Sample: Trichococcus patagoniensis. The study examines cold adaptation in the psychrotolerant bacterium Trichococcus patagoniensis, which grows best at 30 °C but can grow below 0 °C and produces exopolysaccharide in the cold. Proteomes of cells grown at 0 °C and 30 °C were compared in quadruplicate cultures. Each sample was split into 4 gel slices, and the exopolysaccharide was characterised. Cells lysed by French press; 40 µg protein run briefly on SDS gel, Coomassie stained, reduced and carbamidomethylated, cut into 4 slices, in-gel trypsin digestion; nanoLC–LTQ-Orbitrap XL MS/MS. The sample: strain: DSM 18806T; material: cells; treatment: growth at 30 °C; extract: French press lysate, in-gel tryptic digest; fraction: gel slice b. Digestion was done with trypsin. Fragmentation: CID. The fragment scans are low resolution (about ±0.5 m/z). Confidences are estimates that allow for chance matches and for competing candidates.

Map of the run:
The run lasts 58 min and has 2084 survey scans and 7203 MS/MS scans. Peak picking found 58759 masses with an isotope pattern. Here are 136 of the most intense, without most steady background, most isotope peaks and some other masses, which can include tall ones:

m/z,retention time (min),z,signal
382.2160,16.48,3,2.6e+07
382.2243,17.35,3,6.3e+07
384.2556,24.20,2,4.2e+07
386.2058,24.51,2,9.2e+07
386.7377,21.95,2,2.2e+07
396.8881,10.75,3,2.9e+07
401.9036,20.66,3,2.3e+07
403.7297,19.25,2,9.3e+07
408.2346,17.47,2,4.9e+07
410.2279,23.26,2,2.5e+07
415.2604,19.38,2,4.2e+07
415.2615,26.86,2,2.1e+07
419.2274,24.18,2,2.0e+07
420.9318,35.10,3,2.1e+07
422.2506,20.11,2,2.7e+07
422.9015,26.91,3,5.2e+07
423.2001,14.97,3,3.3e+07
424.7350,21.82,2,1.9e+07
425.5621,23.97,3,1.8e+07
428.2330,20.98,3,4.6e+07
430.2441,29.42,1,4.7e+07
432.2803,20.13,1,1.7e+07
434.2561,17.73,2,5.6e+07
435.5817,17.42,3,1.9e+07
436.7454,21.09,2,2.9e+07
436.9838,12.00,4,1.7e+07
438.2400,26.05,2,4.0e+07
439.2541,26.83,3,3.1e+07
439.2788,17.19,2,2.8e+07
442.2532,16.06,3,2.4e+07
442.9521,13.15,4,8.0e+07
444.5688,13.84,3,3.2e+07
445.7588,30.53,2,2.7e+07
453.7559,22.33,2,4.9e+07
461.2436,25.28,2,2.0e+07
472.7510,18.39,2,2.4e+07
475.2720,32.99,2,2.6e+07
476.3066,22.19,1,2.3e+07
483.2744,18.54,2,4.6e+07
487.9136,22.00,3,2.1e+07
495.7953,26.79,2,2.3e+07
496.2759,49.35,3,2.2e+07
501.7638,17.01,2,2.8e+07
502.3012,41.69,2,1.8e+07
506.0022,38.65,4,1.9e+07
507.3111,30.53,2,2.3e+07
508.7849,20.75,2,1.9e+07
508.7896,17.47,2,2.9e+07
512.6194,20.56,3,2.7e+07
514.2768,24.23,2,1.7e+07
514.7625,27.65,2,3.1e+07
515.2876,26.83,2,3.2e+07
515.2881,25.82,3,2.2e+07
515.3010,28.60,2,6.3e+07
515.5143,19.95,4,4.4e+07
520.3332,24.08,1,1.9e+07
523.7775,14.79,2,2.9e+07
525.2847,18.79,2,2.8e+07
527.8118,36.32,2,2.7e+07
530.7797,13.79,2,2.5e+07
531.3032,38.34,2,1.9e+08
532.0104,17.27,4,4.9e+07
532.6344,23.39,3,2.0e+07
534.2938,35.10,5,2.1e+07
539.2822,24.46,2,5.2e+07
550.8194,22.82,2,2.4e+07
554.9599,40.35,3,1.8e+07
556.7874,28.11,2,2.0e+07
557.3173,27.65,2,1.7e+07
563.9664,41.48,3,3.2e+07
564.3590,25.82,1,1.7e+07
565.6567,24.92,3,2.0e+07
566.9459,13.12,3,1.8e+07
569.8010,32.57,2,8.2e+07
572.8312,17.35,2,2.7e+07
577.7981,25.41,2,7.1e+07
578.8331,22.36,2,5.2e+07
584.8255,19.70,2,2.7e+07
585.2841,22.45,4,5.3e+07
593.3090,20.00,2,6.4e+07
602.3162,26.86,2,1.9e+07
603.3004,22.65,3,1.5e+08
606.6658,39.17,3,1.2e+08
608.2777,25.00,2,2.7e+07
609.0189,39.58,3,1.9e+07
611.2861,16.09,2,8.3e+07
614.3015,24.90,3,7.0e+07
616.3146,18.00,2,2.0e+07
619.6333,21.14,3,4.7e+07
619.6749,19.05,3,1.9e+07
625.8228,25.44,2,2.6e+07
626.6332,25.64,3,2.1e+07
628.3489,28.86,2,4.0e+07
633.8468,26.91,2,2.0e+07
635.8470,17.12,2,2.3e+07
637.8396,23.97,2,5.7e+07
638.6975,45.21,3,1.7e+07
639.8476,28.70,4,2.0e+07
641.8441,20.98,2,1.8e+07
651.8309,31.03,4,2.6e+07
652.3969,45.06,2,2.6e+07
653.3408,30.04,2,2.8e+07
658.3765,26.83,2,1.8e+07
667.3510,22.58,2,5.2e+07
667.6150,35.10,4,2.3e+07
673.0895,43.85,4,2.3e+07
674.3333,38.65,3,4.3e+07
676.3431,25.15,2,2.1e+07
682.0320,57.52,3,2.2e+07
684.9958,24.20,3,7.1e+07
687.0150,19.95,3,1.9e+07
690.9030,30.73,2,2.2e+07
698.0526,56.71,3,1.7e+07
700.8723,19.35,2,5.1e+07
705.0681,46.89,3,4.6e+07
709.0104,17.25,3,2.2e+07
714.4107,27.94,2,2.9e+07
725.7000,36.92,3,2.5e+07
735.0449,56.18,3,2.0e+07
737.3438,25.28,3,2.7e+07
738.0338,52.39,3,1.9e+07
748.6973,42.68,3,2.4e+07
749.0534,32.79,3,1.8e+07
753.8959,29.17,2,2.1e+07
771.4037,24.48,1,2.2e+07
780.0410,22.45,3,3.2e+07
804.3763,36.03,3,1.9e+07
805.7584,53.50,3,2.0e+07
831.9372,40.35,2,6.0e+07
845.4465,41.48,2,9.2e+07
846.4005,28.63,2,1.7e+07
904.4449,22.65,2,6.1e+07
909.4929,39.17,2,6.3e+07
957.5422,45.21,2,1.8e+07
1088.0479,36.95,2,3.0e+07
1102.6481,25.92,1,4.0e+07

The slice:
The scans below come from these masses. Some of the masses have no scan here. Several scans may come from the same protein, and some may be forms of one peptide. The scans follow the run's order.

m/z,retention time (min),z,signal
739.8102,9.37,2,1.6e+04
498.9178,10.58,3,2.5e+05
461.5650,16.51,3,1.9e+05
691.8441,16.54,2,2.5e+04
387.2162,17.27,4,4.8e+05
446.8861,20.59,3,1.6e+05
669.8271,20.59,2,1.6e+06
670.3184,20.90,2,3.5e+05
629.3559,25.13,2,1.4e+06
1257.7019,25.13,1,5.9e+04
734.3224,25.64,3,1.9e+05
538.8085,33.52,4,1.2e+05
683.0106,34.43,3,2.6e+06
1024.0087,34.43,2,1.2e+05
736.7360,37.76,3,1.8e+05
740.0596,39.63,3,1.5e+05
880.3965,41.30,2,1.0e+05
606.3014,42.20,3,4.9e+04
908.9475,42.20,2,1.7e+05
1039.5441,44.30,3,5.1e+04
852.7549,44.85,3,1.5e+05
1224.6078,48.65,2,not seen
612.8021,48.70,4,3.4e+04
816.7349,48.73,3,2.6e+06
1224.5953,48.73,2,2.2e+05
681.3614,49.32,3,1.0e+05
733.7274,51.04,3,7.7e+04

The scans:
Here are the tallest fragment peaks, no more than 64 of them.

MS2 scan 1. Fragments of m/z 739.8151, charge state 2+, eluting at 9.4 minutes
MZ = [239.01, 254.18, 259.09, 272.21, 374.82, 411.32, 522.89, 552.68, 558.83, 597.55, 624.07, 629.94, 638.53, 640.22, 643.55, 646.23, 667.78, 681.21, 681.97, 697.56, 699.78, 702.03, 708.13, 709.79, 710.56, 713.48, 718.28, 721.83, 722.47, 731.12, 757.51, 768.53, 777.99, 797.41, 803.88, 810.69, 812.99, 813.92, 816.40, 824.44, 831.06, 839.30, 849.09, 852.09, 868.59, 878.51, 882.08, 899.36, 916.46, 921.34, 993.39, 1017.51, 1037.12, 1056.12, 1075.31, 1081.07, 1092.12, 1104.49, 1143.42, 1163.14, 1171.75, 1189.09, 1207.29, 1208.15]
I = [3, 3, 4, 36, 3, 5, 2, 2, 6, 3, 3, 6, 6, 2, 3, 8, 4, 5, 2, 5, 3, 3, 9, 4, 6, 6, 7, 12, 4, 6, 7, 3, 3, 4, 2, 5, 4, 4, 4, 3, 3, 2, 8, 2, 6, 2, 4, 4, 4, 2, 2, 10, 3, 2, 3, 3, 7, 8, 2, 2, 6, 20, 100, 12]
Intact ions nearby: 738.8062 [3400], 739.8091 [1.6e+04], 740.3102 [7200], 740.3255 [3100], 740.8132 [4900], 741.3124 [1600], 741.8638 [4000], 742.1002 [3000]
Proposed sequence: LGGM[+15.9949]SNSGEGGEDPR [fairly confident]
Source protein: Glutamate synthase (NADH) large subunit (C8U37_10539, A0A2T5IMV9)
Fragment ions:
272.21  y(2)
849.09  b(9)
1017.51  y(10)
1075.31  b(12)-NH3
1104.49  y(11)
1189.09  b(13)-H2O
1207.29  b(13)
1208.15  b(13) M+1

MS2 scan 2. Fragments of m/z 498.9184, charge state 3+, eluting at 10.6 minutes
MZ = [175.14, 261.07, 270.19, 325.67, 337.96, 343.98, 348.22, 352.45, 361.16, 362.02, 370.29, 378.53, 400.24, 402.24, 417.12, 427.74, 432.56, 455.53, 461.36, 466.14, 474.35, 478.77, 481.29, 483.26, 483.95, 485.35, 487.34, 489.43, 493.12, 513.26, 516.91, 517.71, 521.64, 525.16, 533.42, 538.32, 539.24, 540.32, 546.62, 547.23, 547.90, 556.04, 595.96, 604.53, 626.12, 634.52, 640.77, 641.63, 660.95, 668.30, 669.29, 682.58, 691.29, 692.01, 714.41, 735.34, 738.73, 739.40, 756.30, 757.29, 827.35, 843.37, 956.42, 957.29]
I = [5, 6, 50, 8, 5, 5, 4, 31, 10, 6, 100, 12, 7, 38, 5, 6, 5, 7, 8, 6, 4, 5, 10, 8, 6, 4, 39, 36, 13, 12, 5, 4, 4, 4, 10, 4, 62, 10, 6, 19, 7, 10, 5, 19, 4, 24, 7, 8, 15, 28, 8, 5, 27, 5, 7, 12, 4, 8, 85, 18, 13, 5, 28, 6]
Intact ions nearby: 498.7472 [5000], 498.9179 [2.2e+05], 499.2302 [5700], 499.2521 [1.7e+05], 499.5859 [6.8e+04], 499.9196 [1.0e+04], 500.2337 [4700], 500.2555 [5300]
Proposed sequence: LNREQDAEHNLR [confident]
Source protein: Tetratricopeptide repeat protein (C8U37_10775, A0A2T5ILK3)
Fragment ions:
175.14  y(1)
270.19  y(2)-H2O or y(4)++
361.16  y(6)-H2O++
370.29  y(6)++
378.53  b(6)++
402.24  y(3)
427.74  y(7)++
461.36  y(11)+++
478.77  b(8)++
493.12  p-H2O+++
513.26  b(4)
539.24  y(4)
540.32  y(4) M+1
547.23  b(9)++ or y(9)-H2O++
556.04  y(9)++
604.53  b(10)++
634.52  y(10)++
660.95  b(11)++
668.30  y(5)
669.29  y(5) M+1
691.29  y(11)++
739.40  y(6)
756.30  b(6)
757.29  b(6) M+1
827.35  b(7)
956.42  b(8)
957.29  b(8) M+1

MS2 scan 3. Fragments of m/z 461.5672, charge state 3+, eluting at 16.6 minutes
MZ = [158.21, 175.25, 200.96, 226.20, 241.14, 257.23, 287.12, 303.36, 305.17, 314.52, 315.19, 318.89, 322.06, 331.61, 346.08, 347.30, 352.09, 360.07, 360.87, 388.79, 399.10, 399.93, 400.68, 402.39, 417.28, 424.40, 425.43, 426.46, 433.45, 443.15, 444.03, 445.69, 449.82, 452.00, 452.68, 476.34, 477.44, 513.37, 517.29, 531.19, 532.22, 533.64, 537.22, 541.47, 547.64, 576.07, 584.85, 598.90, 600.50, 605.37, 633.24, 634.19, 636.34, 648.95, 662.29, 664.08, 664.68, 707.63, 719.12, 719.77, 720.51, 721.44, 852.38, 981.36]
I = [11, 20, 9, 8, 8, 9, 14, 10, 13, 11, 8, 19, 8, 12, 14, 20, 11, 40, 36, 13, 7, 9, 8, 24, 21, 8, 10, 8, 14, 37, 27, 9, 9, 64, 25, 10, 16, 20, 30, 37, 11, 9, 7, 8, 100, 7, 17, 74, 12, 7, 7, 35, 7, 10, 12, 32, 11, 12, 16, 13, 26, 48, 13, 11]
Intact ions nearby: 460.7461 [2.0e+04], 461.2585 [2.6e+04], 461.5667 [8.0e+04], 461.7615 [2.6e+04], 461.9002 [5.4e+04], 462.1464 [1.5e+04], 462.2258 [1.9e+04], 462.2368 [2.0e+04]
Proposed sequence: SRSEGFGMEVKR [confident]
Source protein: Glutamyl-tRNA(Gln) amidotransferase subunit A (gatA, A0A2T5IMB0)
Fragment ions:
175.25  y(1)
226.20  b(2)-H2O
303.36  y(2) or a(3)
360.07  y(6)++
402.39  y(3)
443.15  b(4)-NH3
513.37  y(4)-H2O
517.29  b(5)
531.19  y(4)
532.22  y(4) M+1
636.34  a(6)
662.29  y(5)
721.44  b(7)
852.38  b(8)
981.36  b(9)

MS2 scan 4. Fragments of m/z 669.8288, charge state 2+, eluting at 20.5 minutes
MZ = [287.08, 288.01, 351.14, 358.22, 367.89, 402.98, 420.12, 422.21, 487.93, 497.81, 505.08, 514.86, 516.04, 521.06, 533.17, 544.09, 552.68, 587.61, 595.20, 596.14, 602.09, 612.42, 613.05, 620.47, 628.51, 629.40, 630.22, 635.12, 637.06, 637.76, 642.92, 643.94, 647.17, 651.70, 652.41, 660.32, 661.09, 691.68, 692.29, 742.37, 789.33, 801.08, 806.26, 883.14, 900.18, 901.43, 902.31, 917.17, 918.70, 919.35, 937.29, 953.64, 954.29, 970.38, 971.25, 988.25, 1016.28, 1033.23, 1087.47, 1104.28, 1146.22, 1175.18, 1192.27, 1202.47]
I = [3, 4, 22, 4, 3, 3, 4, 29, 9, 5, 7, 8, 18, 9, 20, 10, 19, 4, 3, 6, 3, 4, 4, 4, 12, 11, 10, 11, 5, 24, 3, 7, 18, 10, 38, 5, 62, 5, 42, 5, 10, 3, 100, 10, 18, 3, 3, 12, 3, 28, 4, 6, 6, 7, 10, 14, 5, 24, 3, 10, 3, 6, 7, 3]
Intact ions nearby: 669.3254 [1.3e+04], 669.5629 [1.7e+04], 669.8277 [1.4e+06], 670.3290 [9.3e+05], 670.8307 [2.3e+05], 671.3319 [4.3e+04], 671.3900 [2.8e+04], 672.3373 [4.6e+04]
Proposed sequence: FSANLNGNVAGM[+15.9949]K [confident]
Source protein: Glutamyl-tRNA(Gln) amidotransferase subunit A (gatA, A0A2T5IMB0)
Fragment ions:
288.01  b(3)-H2O
351.14  y(3)
402.98  b(4)-NH3
420.12  b(4)
422.21  y(4)
505.08  a(5)
516.04  b(5)-NH3
521.06  y(5)
533.17  b(5)
552.68  y(11)++
596.14  y(12)++
635.12  y(6)
647.17  b(6)
661.09  p-H2O++
692.29  y(7)
789.33  y(8)-NH3
806.26  y(8)
900.18  b(9)-NH3
917.17  b(9)
919.35  y(9)
970.38  b(10)-H2O
971.25  b(10)-NH3
988.25  b(10)
1016.28  y(10)-NH3
1033.23  y(10)
1087.47  y(11)-NH3
1104.28  y(11)
1192.27  b(12)

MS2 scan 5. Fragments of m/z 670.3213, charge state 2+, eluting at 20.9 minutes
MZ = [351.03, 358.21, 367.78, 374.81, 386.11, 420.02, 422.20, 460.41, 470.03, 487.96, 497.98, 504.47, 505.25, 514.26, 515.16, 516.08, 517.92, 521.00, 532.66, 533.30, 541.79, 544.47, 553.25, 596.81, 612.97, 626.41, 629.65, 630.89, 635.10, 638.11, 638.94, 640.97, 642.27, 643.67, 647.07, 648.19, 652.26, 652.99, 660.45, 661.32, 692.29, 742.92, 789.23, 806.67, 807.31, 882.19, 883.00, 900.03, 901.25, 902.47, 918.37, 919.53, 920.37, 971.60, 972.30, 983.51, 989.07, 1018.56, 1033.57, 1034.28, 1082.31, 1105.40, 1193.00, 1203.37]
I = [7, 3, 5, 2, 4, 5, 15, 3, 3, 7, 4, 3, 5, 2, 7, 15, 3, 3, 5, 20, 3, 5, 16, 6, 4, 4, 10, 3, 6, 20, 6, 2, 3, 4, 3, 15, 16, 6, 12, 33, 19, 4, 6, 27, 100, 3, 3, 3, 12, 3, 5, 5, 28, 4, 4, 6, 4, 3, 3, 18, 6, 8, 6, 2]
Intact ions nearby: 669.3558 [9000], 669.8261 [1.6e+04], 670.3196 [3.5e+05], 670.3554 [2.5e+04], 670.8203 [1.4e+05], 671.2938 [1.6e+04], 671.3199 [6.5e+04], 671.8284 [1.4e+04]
Relative to scan 4, this peptide measures about 0.98 Da heavier. Shared peaks include that scan's b(4), b(5), y(3), y(4), y(6) and y(7).
Proposed sequence: FSANLN[+0.9840]GNVAGM[+15.9949]K [confident]
Source protein: Glutamyl-tRNA(Gln) amidotransferase subunit A (gatA, A0A2T5IMB0)
Fragment ions:
351.03  y(3)
420.02  b(4)
422.20  y(4)
505.25  a(5)
515.16  b(5)-H2O
516.08  b(5)-NH3
533.30  b(5)
553.25  y(11)++
635.10  y(6)
648.19  b(6)
661.32  p-H2O++
692.29  y(7)
807.31  y(8)
901.25  b(9)-NH3
918.37  b(9)
920.37  y(9)
972.30  b(10)-NH3
1034.28  y(10)
1105.40  y(11)

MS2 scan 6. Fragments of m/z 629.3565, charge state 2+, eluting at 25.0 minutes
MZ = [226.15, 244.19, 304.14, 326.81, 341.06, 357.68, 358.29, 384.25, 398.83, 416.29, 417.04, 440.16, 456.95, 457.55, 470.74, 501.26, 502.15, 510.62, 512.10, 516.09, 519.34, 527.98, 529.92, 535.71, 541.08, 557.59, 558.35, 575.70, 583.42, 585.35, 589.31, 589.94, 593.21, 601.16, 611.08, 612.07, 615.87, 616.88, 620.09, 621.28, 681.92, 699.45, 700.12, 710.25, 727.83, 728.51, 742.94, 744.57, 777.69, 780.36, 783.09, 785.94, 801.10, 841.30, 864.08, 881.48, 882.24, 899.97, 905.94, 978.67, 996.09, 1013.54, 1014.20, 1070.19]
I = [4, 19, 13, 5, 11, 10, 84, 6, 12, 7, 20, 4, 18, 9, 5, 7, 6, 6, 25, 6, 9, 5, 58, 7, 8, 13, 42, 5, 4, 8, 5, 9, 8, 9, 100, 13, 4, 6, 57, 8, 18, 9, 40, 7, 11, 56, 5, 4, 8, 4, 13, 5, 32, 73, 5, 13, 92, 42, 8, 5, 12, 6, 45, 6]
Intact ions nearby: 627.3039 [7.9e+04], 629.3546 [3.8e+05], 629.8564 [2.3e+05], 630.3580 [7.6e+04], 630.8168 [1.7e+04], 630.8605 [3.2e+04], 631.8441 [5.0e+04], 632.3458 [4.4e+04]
Proposed sequence: SDTIIVATVNPK [confident]
Source protein: LytR family transcriptional attenuator (C8U37_102142, A0A2T5IQE7)
Fragment ions:
244.19  y(2)
304.14  b(3)
341.06  y(3)-NH3
358.29  y(3)
398.83  b(4)-H2O
417.04  b(4)
440.16  y(4)-NH3
456.95  y(4)
512.10  b(5)-H2O
519.34  y(10)-H2O++
529.92  b(5)
541.08  y(5)-NH3
558.35  y(5)
601.16  a(6)
620.09  p-H2O++
700.12  b(7)
710.25  y(7)-H2O
728.51  y(7)
801.10  b(8)
841.30  y(8)
882.24  b(9)-H2O
1014.20  b(10)

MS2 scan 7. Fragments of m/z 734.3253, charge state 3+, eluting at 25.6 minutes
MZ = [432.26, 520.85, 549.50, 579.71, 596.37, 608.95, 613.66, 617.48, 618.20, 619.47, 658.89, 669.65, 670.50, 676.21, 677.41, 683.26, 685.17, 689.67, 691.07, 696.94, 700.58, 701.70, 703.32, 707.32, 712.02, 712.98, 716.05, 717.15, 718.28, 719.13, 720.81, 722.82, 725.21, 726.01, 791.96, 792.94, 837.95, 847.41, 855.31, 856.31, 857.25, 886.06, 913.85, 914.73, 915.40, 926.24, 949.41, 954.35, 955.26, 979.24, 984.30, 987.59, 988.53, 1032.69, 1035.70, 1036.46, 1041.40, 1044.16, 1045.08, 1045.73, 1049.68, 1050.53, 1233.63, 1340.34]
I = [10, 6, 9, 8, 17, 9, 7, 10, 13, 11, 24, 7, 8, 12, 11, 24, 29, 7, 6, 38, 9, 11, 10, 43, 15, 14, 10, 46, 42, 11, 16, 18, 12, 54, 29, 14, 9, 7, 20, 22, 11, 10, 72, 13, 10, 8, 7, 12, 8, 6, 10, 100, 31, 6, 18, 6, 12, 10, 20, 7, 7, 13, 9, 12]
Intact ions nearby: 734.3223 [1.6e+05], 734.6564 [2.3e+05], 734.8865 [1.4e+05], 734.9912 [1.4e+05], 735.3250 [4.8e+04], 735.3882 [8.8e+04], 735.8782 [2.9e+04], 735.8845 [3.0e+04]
Proposed sequence: LNM[+15.9949]DEFAMGGSTENSYYKK [confident]
Source protein: Glutamyl-tRNA(Gln) amidotransferase subunit A (gatA, A0A2T5IMB0)
Fragment ions:
617.48  y(11)++
658.89  y(17)+++
670.50  y(5)-H2O
683.26  y(12)++
696.94  y(18)+++
700.58  b(13)++
791.96  y(14)++ or b(15)-H2O++
847.41  y(15)-H2O++
856.31  y(15)++
913.85  y(16)++
987.59  y(17)++
1032.69  y(8)
1233.63  y(11)

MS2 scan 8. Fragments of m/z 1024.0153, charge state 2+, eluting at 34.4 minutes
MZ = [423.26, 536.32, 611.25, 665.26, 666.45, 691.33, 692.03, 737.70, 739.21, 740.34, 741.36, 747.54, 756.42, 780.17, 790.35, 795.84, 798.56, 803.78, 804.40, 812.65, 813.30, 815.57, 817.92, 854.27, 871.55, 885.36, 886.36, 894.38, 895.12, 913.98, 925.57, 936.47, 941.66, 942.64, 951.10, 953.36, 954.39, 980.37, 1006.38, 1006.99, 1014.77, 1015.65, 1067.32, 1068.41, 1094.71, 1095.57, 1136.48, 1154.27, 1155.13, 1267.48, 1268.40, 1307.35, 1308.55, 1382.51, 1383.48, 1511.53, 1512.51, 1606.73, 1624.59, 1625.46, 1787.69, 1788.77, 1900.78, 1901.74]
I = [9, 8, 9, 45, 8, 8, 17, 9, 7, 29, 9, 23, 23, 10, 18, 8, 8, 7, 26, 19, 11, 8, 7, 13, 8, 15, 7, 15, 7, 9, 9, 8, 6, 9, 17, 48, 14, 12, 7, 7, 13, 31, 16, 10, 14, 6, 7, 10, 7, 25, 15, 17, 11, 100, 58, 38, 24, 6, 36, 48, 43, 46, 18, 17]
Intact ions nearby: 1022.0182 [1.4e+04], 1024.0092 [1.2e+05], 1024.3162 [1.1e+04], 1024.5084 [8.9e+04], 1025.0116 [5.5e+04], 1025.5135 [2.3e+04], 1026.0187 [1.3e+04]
Proposed sequence: YGYRAENVNSLDELYIK [confident]
Source protein: Glutamyl-tRNA(Gln) amidotransferase subunit A (gatA, A0A2T5IMB0)
Fragment ions:
423.26  y(3)
536.32  y(4)
611.25  b(5)
665.26  y(5)
666.45  y(5) M+1
740.34  b(6)
741.36  b(6) M+1
756.42  b(13)++
780.17  y(6)
803.78  b(14)-H2O++
854.27  b(7)
894.38  b(15)++
913.98  y(15)++
936.47  b(8)-NH3
942.64  y(16)++
951.10  b(16)++
953.36  b(8)
954.39  b(8) M+1
980.37  y(8)
1014.77  p-H2O++
1067.32  b(9)
1068.41  b(9) M+1
1136.48  b(10)-H2O
1154.27  b(10)
1155.13  b(10) M+1
1267.48  b(11)
1268.40  b(11) M+1
1382.51  b(12)
1383.48  b(12) M+1
1511.53  b(13)
1512.51  b(13) M+1
1606.73  b(14)-H2O
1624.59  b(14)
1787.69  b(15)
1788.77  b(15) M+1
1900.78  b(16)
1901.74  b(16) M+1

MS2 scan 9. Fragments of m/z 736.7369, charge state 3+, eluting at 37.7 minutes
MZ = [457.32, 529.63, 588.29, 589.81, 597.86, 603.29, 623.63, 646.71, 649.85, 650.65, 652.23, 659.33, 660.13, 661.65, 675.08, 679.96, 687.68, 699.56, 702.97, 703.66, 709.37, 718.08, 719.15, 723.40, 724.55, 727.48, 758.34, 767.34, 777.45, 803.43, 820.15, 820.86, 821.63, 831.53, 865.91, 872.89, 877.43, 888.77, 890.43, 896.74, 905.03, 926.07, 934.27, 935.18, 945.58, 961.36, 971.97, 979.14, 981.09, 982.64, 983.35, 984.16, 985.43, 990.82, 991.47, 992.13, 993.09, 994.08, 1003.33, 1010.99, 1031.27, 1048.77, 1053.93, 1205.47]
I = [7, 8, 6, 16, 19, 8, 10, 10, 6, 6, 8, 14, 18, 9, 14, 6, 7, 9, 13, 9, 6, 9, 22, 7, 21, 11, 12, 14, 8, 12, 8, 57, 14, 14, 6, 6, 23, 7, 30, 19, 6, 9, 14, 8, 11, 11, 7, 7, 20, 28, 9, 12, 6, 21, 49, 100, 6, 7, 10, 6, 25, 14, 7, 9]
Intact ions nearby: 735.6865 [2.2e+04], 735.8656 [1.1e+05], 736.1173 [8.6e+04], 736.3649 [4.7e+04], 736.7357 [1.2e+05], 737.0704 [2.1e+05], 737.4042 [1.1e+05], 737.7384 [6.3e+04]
Proposed sequence: ILSYIKENPFISQQDLATK [confident]
Source protein: Sugar/nucleoside kinase (Ribokinase family) (C8U37_12531, A0A2T5IAV9)
Fragment ions:
603.29  b(10)++
660.13  b(11)++
661.65  y(17)+++
703.66  b(12)++
767.34  b(13)++
803.43  y(7)
831.53  b(14)++
890.43  y(8)
945.58  b(16)++
961.36  b(8)
971.97  b(17)-H2O++
981.09  b(17)++
991.47  y(17)++
1205.47  b(10)

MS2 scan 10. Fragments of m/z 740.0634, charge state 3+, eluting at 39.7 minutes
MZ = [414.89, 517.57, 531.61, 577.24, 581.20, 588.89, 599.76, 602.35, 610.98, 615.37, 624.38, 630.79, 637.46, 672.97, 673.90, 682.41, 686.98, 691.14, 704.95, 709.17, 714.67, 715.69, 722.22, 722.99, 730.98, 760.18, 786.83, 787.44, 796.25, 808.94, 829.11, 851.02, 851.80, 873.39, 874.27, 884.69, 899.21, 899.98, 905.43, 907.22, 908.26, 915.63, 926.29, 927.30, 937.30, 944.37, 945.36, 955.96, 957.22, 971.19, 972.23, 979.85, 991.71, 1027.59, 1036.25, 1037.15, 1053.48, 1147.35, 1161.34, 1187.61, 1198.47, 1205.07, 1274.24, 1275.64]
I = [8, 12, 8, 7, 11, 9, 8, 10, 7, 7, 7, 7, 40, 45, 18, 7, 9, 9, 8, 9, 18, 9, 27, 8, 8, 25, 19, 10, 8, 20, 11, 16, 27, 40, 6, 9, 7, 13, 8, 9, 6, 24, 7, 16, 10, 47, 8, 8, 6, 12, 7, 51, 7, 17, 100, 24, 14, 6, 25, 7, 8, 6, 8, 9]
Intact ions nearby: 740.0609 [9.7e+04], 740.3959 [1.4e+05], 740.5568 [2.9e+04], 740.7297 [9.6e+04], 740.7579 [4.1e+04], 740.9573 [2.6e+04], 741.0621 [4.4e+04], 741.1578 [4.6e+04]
Proposed sequence: IAETDGKVEAFLALNEEGALK [confident]
Source protein: Glutamyl-tRNA(Gln) amidotransferase subunit A (gatA, A0A2T5IMB0)
Fragment ions:
581.20  b(11)++
760.18  y(7)
786.83  b(15)++
796.25  b(8)-H2O
851.80  b(16)++
873.39  y(8)
874.27  y(8) M+1
927.30  y(9)-NH3
944.37  y(9)
945.36  y(9) M+1
979.85  b(19)++
1027.59  b(20)-H2O++
1036.25  b(20)++
1053.48  y(20)++
1161.34  b(11)
1187.61  y(11)-NH3
1275.64  y(12)

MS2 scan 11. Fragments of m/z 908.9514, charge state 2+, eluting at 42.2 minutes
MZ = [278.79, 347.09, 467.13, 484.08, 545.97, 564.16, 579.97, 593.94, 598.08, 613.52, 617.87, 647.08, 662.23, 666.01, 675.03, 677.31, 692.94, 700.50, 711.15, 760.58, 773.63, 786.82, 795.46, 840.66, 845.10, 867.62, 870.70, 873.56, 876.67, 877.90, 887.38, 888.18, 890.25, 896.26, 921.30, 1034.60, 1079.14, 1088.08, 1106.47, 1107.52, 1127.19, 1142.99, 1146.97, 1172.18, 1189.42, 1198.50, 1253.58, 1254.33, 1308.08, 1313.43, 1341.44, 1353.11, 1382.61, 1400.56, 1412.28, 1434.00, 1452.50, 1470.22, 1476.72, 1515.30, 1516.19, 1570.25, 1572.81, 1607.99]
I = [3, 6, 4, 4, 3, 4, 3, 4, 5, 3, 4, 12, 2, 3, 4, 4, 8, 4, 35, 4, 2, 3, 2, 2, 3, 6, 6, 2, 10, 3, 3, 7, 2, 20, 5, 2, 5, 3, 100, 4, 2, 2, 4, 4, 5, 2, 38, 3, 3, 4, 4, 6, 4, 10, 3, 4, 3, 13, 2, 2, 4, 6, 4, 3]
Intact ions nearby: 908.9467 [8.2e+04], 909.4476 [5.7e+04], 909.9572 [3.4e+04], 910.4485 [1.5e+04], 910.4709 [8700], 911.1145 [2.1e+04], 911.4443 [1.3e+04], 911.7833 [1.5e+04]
Proposed sequence: MLGDFM[+15.9949]PIYDATVVTK [fairly confident]
Source protein: Glutamyl-tRNA(Gln) amidotransferase subunit A (gatA, A0A2T5IMB0)
Fragment ions:
347.09  y(3)
564.16  b(5)
711.15  b(6)
786.82  y(14)++
896.26  y(8)
921.30  b(8)
1106.47  y(10)
1107.52  y(10) M+1
1253.58  y(11)
1382.61  y(12)-H2O
1400.56  y(12)
1452.50  b(13)-H2O

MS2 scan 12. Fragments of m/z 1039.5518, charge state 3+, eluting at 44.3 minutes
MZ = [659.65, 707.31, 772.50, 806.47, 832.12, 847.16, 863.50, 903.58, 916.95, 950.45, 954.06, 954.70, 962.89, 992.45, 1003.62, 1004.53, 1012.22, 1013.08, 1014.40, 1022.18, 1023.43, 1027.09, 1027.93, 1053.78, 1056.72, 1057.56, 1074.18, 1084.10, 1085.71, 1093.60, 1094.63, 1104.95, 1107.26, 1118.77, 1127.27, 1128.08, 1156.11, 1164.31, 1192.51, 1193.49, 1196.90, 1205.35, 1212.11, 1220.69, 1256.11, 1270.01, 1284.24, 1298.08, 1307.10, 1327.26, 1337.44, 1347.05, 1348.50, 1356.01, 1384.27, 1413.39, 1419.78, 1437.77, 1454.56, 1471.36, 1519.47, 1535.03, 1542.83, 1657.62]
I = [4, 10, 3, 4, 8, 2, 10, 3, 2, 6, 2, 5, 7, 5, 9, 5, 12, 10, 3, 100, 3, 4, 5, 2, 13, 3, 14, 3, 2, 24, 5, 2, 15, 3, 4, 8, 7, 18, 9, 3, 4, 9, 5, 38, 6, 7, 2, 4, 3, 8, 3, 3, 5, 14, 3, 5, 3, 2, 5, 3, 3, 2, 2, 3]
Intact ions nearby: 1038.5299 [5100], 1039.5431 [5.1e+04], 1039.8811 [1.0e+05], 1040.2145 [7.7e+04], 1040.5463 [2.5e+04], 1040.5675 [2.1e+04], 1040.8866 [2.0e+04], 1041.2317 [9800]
Proposed sequence: GYADGNVLNGIPLGIKDNIVTEGVTTTAASR [confident]
Source protein: Glutamyl-tRNA(Gln) amidotransferase subunit A (gatA, A0A2T5IMB0)
Fragment ions:
707.31  y(7)
806.47  y(8)
832.12  y(16)++
863.50  y(9)
916.95  y(18)++
992.45  y(10)
1003.62  b(20)-H2O++
1022.18  y(20)++
1074.18  b(11)
1093.60  y(11)
1094.63  y(11) M+1
1107.26  y(22)++
1164.31  y(23)++
1192.51  y(12)
1193.49  y(12) M+1
1205.35  b(24)++
1220.69  y(24)++
1256.11  b(25)++
1327.26  y(26)++
1356.01  y(27)++
1413.39  y(28)++
1419.78  y(14)

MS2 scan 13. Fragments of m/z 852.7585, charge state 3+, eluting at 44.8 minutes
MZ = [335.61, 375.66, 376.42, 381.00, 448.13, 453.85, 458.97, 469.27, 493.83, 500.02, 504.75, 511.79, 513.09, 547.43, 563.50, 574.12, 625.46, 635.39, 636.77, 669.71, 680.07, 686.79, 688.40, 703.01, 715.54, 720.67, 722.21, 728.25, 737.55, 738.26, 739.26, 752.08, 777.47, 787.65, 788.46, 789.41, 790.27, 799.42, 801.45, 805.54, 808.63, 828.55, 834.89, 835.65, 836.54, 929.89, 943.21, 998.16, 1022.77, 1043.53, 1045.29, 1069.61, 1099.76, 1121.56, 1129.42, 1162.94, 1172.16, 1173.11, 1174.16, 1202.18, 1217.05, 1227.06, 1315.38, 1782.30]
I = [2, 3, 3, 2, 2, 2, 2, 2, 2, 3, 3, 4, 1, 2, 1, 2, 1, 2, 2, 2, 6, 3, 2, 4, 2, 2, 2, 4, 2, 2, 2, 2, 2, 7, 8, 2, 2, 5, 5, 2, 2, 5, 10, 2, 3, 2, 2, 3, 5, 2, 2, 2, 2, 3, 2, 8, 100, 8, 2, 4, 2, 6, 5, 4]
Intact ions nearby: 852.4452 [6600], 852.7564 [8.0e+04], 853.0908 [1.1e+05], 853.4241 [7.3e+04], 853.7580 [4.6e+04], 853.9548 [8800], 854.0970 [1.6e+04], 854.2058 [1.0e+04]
Proposed sequence: NVTDNALLLEAISGYDAKDSTSMK [fairly confident]
Source protein: Glutamyl-tRNA(Gln) amidotransferase subunit A (gatA, A0A2T5IMB0)
Fragment ions:
737.55  y(14)++
836.54  b(16)-H2O++
998.16  y(19)-H2O++
1121.56  y(21)++
1162.94  y(22)-H2O++
1172.16  y(22)++

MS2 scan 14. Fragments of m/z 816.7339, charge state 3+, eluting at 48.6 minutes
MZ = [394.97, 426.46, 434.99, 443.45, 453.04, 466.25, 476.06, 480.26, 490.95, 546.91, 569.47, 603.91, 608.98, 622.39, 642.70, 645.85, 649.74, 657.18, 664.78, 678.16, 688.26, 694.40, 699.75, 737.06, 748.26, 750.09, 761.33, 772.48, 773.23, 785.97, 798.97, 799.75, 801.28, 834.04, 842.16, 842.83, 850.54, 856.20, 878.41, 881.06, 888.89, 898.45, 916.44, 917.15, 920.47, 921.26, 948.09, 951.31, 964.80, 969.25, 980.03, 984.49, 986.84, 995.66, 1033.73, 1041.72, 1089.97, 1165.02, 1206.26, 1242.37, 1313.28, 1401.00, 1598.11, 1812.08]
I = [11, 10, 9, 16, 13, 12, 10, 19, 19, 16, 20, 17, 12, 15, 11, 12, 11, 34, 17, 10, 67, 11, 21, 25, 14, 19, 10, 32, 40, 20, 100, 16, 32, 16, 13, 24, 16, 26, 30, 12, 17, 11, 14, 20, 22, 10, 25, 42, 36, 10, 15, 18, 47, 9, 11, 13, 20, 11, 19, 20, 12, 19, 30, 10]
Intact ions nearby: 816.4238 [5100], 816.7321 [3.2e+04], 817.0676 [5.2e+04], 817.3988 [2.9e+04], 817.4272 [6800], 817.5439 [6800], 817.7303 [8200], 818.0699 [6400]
Proposed sequence: IYQAAFALEQANDYLEQHPNL [confident]
Source protein: Glutamyl-tRNA(Gln) amidotransferase subunit A (gatA, A0A2T5IMB0)
Fragment ions:
476.06  b(4)
480.26  y(4)
603.91  b(11)++
657.18  y(11)++
737.06  y(6)
748.26  b(7)-NH3
785.97  y(13)++
842.83  y(14)++
856.20  b(15)++
878.41  b(8) or y(15)++
951.31  y(16)++
986.84  y(17)++
1206.26  b(11)
1242.37  y(10)
1313.28  y(11)

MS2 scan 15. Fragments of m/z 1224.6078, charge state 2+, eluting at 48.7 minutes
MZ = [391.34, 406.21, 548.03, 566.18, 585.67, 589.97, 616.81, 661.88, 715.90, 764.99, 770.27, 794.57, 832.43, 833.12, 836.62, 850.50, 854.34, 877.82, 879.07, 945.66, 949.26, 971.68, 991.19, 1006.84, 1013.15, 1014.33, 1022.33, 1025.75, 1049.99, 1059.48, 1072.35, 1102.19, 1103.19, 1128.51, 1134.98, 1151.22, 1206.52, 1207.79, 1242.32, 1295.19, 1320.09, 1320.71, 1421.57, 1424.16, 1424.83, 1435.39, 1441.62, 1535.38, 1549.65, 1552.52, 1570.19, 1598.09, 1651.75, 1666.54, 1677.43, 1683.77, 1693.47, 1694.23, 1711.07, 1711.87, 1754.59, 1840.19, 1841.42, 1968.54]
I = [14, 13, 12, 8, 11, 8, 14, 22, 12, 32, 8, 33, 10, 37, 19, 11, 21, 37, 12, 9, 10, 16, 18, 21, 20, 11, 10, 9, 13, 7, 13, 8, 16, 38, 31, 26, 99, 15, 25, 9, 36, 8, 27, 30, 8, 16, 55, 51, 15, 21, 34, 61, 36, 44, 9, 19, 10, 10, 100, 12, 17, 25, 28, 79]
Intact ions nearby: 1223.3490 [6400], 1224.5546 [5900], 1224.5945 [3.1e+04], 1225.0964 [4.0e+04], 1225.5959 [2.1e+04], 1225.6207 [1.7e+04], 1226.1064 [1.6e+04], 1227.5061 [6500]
Proposed sequence: IYQAAFALEQANDYLEQHPNL [fairly confident]
Source protein: Glutamyl-tRNA(Gln) amidotransferase subunit A (gatA, A0A2T5IMB0)
Fragment ions:
764.99  b(7)
832.43  y(7)-H2O
850.50  y(7) or a(8)
877.82  y(15)++
1022.33  y(18)++
1128.51  y(9)
1206.52  b(11)
1242.32  y(10)
1320.71  b(12)
1435.39  b(13)
1441.62  y(12)
1552.52  y(13)-H2O
1683.77  y(14)
1754.59  y(15)
1968.54  b(17)

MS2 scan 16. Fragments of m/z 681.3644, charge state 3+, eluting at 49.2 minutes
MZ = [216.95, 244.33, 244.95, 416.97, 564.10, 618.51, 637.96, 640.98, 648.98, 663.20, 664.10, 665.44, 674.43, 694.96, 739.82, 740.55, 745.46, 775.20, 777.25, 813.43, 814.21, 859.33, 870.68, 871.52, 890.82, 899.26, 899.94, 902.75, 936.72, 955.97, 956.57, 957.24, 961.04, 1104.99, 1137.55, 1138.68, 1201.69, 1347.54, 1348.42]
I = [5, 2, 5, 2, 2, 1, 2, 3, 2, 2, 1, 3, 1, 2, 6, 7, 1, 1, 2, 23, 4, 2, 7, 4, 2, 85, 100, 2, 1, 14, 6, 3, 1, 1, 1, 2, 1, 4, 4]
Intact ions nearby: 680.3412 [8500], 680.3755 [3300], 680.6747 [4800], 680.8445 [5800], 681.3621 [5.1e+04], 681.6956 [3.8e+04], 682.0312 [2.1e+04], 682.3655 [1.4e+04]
Proposed sequence: MLGDFMPIYDATVVTKLK [fairly confident]
Source protein: Glutamyl-tRNA(Gln) amidotransferase subunit A (gatA, A0A2T5IMB0)
Fragment ions:
216.95  a(2)
244.95  b(2)
416.97  b(4)
564.10  b(5)
665.44  y(12)-H2O++
739.82  y(13)++
813.43  y(14)++
859.33  y(8)
870.68  y(15)++
899.94  y(16)++
955.97  y(17)++
1137.55  y(10)
1347.54  y(12)
1348.42  y(12) M+1

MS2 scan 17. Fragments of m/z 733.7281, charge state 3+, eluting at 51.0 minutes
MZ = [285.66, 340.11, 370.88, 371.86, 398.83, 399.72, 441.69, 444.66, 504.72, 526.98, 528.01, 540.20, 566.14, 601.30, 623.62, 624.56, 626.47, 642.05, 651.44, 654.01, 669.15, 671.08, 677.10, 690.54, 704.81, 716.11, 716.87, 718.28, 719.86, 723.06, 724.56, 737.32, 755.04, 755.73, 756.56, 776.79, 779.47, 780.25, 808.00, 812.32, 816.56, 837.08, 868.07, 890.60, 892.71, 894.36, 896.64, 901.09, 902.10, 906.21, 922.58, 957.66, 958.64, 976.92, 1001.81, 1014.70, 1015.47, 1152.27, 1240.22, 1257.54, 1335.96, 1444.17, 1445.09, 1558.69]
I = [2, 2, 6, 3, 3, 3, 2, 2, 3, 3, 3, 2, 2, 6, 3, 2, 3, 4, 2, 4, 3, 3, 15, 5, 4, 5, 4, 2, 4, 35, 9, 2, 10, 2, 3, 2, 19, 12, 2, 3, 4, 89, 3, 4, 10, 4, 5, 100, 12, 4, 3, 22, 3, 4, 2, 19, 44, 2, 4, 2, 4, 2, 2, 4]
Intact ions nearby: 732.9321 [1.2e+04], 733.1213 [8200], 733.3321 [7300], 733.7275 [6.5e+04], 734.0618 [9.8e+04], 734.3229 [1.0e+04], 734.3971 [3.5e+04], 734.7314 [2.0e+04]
Proposed sequence: GIDIQDLPYVIHYDLPLSK [fairly confident]
Source protein: Superfamily II DNA/RNA helicase (C8U37_11046, A0A2T5IJX8)
Fragment ions:
677.10  y(17)+++
723.06  y(12)++
737.32  b(7)-H2O
779.47  y(13)++
837.08  y(14)++
901.09  y(15)++
957.66  y(16)++
1014.70  y(17)++

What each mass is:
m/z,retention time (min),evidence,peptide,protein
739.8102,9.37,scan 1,LGGM[+15.9949]SNSGEGGEDPR,Glutamate synthase (NADH) large subunit (A0A2T5IMV9)
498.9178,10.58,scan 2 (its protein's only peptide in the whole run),LNREQDAEHNLR,Tetratricopeptide repeat protein (A0A2T5ILK3) (rests on one peptide)
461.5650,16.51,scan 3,SRSEGFGMEVKR,gatA
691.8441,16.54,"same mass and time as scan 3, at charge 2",SRSEGFGMEVKR,gatA
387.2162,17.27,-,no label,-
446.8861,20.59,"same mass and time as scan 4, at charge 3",FSANLNGNVAGM[+15.9949]K,gatA
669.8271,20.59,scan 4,FSANLNGNVAGM[+15.9949]K,gatA
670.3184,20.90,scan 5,FSANLN[+0.9840]GNVAGM[+15.9949]K,gatA
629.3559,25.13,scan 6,SDTIIVATVNPK,LytR family transcriptional attenuator (A0A2T5IQE7)
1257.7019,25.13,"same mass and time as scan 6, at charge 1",SDTIIVATVNPK,LytR family transcriptional attenuator (A0A2T5IQE7)
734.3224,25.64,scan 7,LNM[+15.9949]DEFAMGGSTENSYYKK,gatA
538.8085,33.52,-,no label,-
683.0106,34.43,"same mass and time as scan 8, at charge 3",YGYRAENVNSLDELYIK,gatA
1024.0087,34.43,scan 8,YGYRAENVNSLDELYIK,gatA
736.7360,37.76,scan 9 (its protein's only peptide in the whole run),ILSYIKENPFISQQDLATK,Sugar/nucleoside kinase (Ribokinase family) (A0A2T5IAV9) (rests on one peptide)
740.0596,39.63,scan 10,IAETDGKVEAFLALNEEGALK,gatA
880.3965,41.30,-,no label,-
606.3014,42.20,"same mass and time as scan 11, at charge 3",MLGDFM[+15.9949]PIYDATVVTK,gatA
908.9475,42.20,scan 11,MLGDFM[+15.9949]PIYDATVVTK,gatA
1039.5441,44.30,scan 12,GYADGNVLNGIPLGIKDNIVTEGVTTTAASR,gatA
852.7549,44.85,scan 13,NVTDNALLLEAISGYDAKDSTSMK,gatA
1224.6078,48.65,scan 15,IYQAAFALEQANDYLEQHPNL,gatA
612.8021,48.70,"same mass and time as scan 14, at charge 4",IYQAAFALEQANDYLEQHPNL,gatA
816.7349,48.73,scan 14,IYQAAFALEQANDYLEQHPNL,gatA
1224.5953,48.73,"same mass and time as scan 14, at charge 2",IYQAAFALEQANDYLEQHPNL,gatA
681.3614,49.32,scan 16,MLGDFMPIYDATVVTKLK,gatA
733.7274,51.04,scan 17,GIDIQDLPYVIHYDLPLSK,Superfamily II DNA/RNA helicase (A0A2T5IJX8)

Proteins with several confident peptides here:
- Scans 3, 4, 5, 7, 8, 10, 11, 12, 13, 14, 15 and 16: 10 peptides of Glutamyl-tRNA(Gln) amidotransferase subunit A (gatA, A0A2T5IMB0). These scans cover residues 33-53, 62-110, 120-138, 217-240, 246-258, 327-355 and 464-484 of its 484 residues.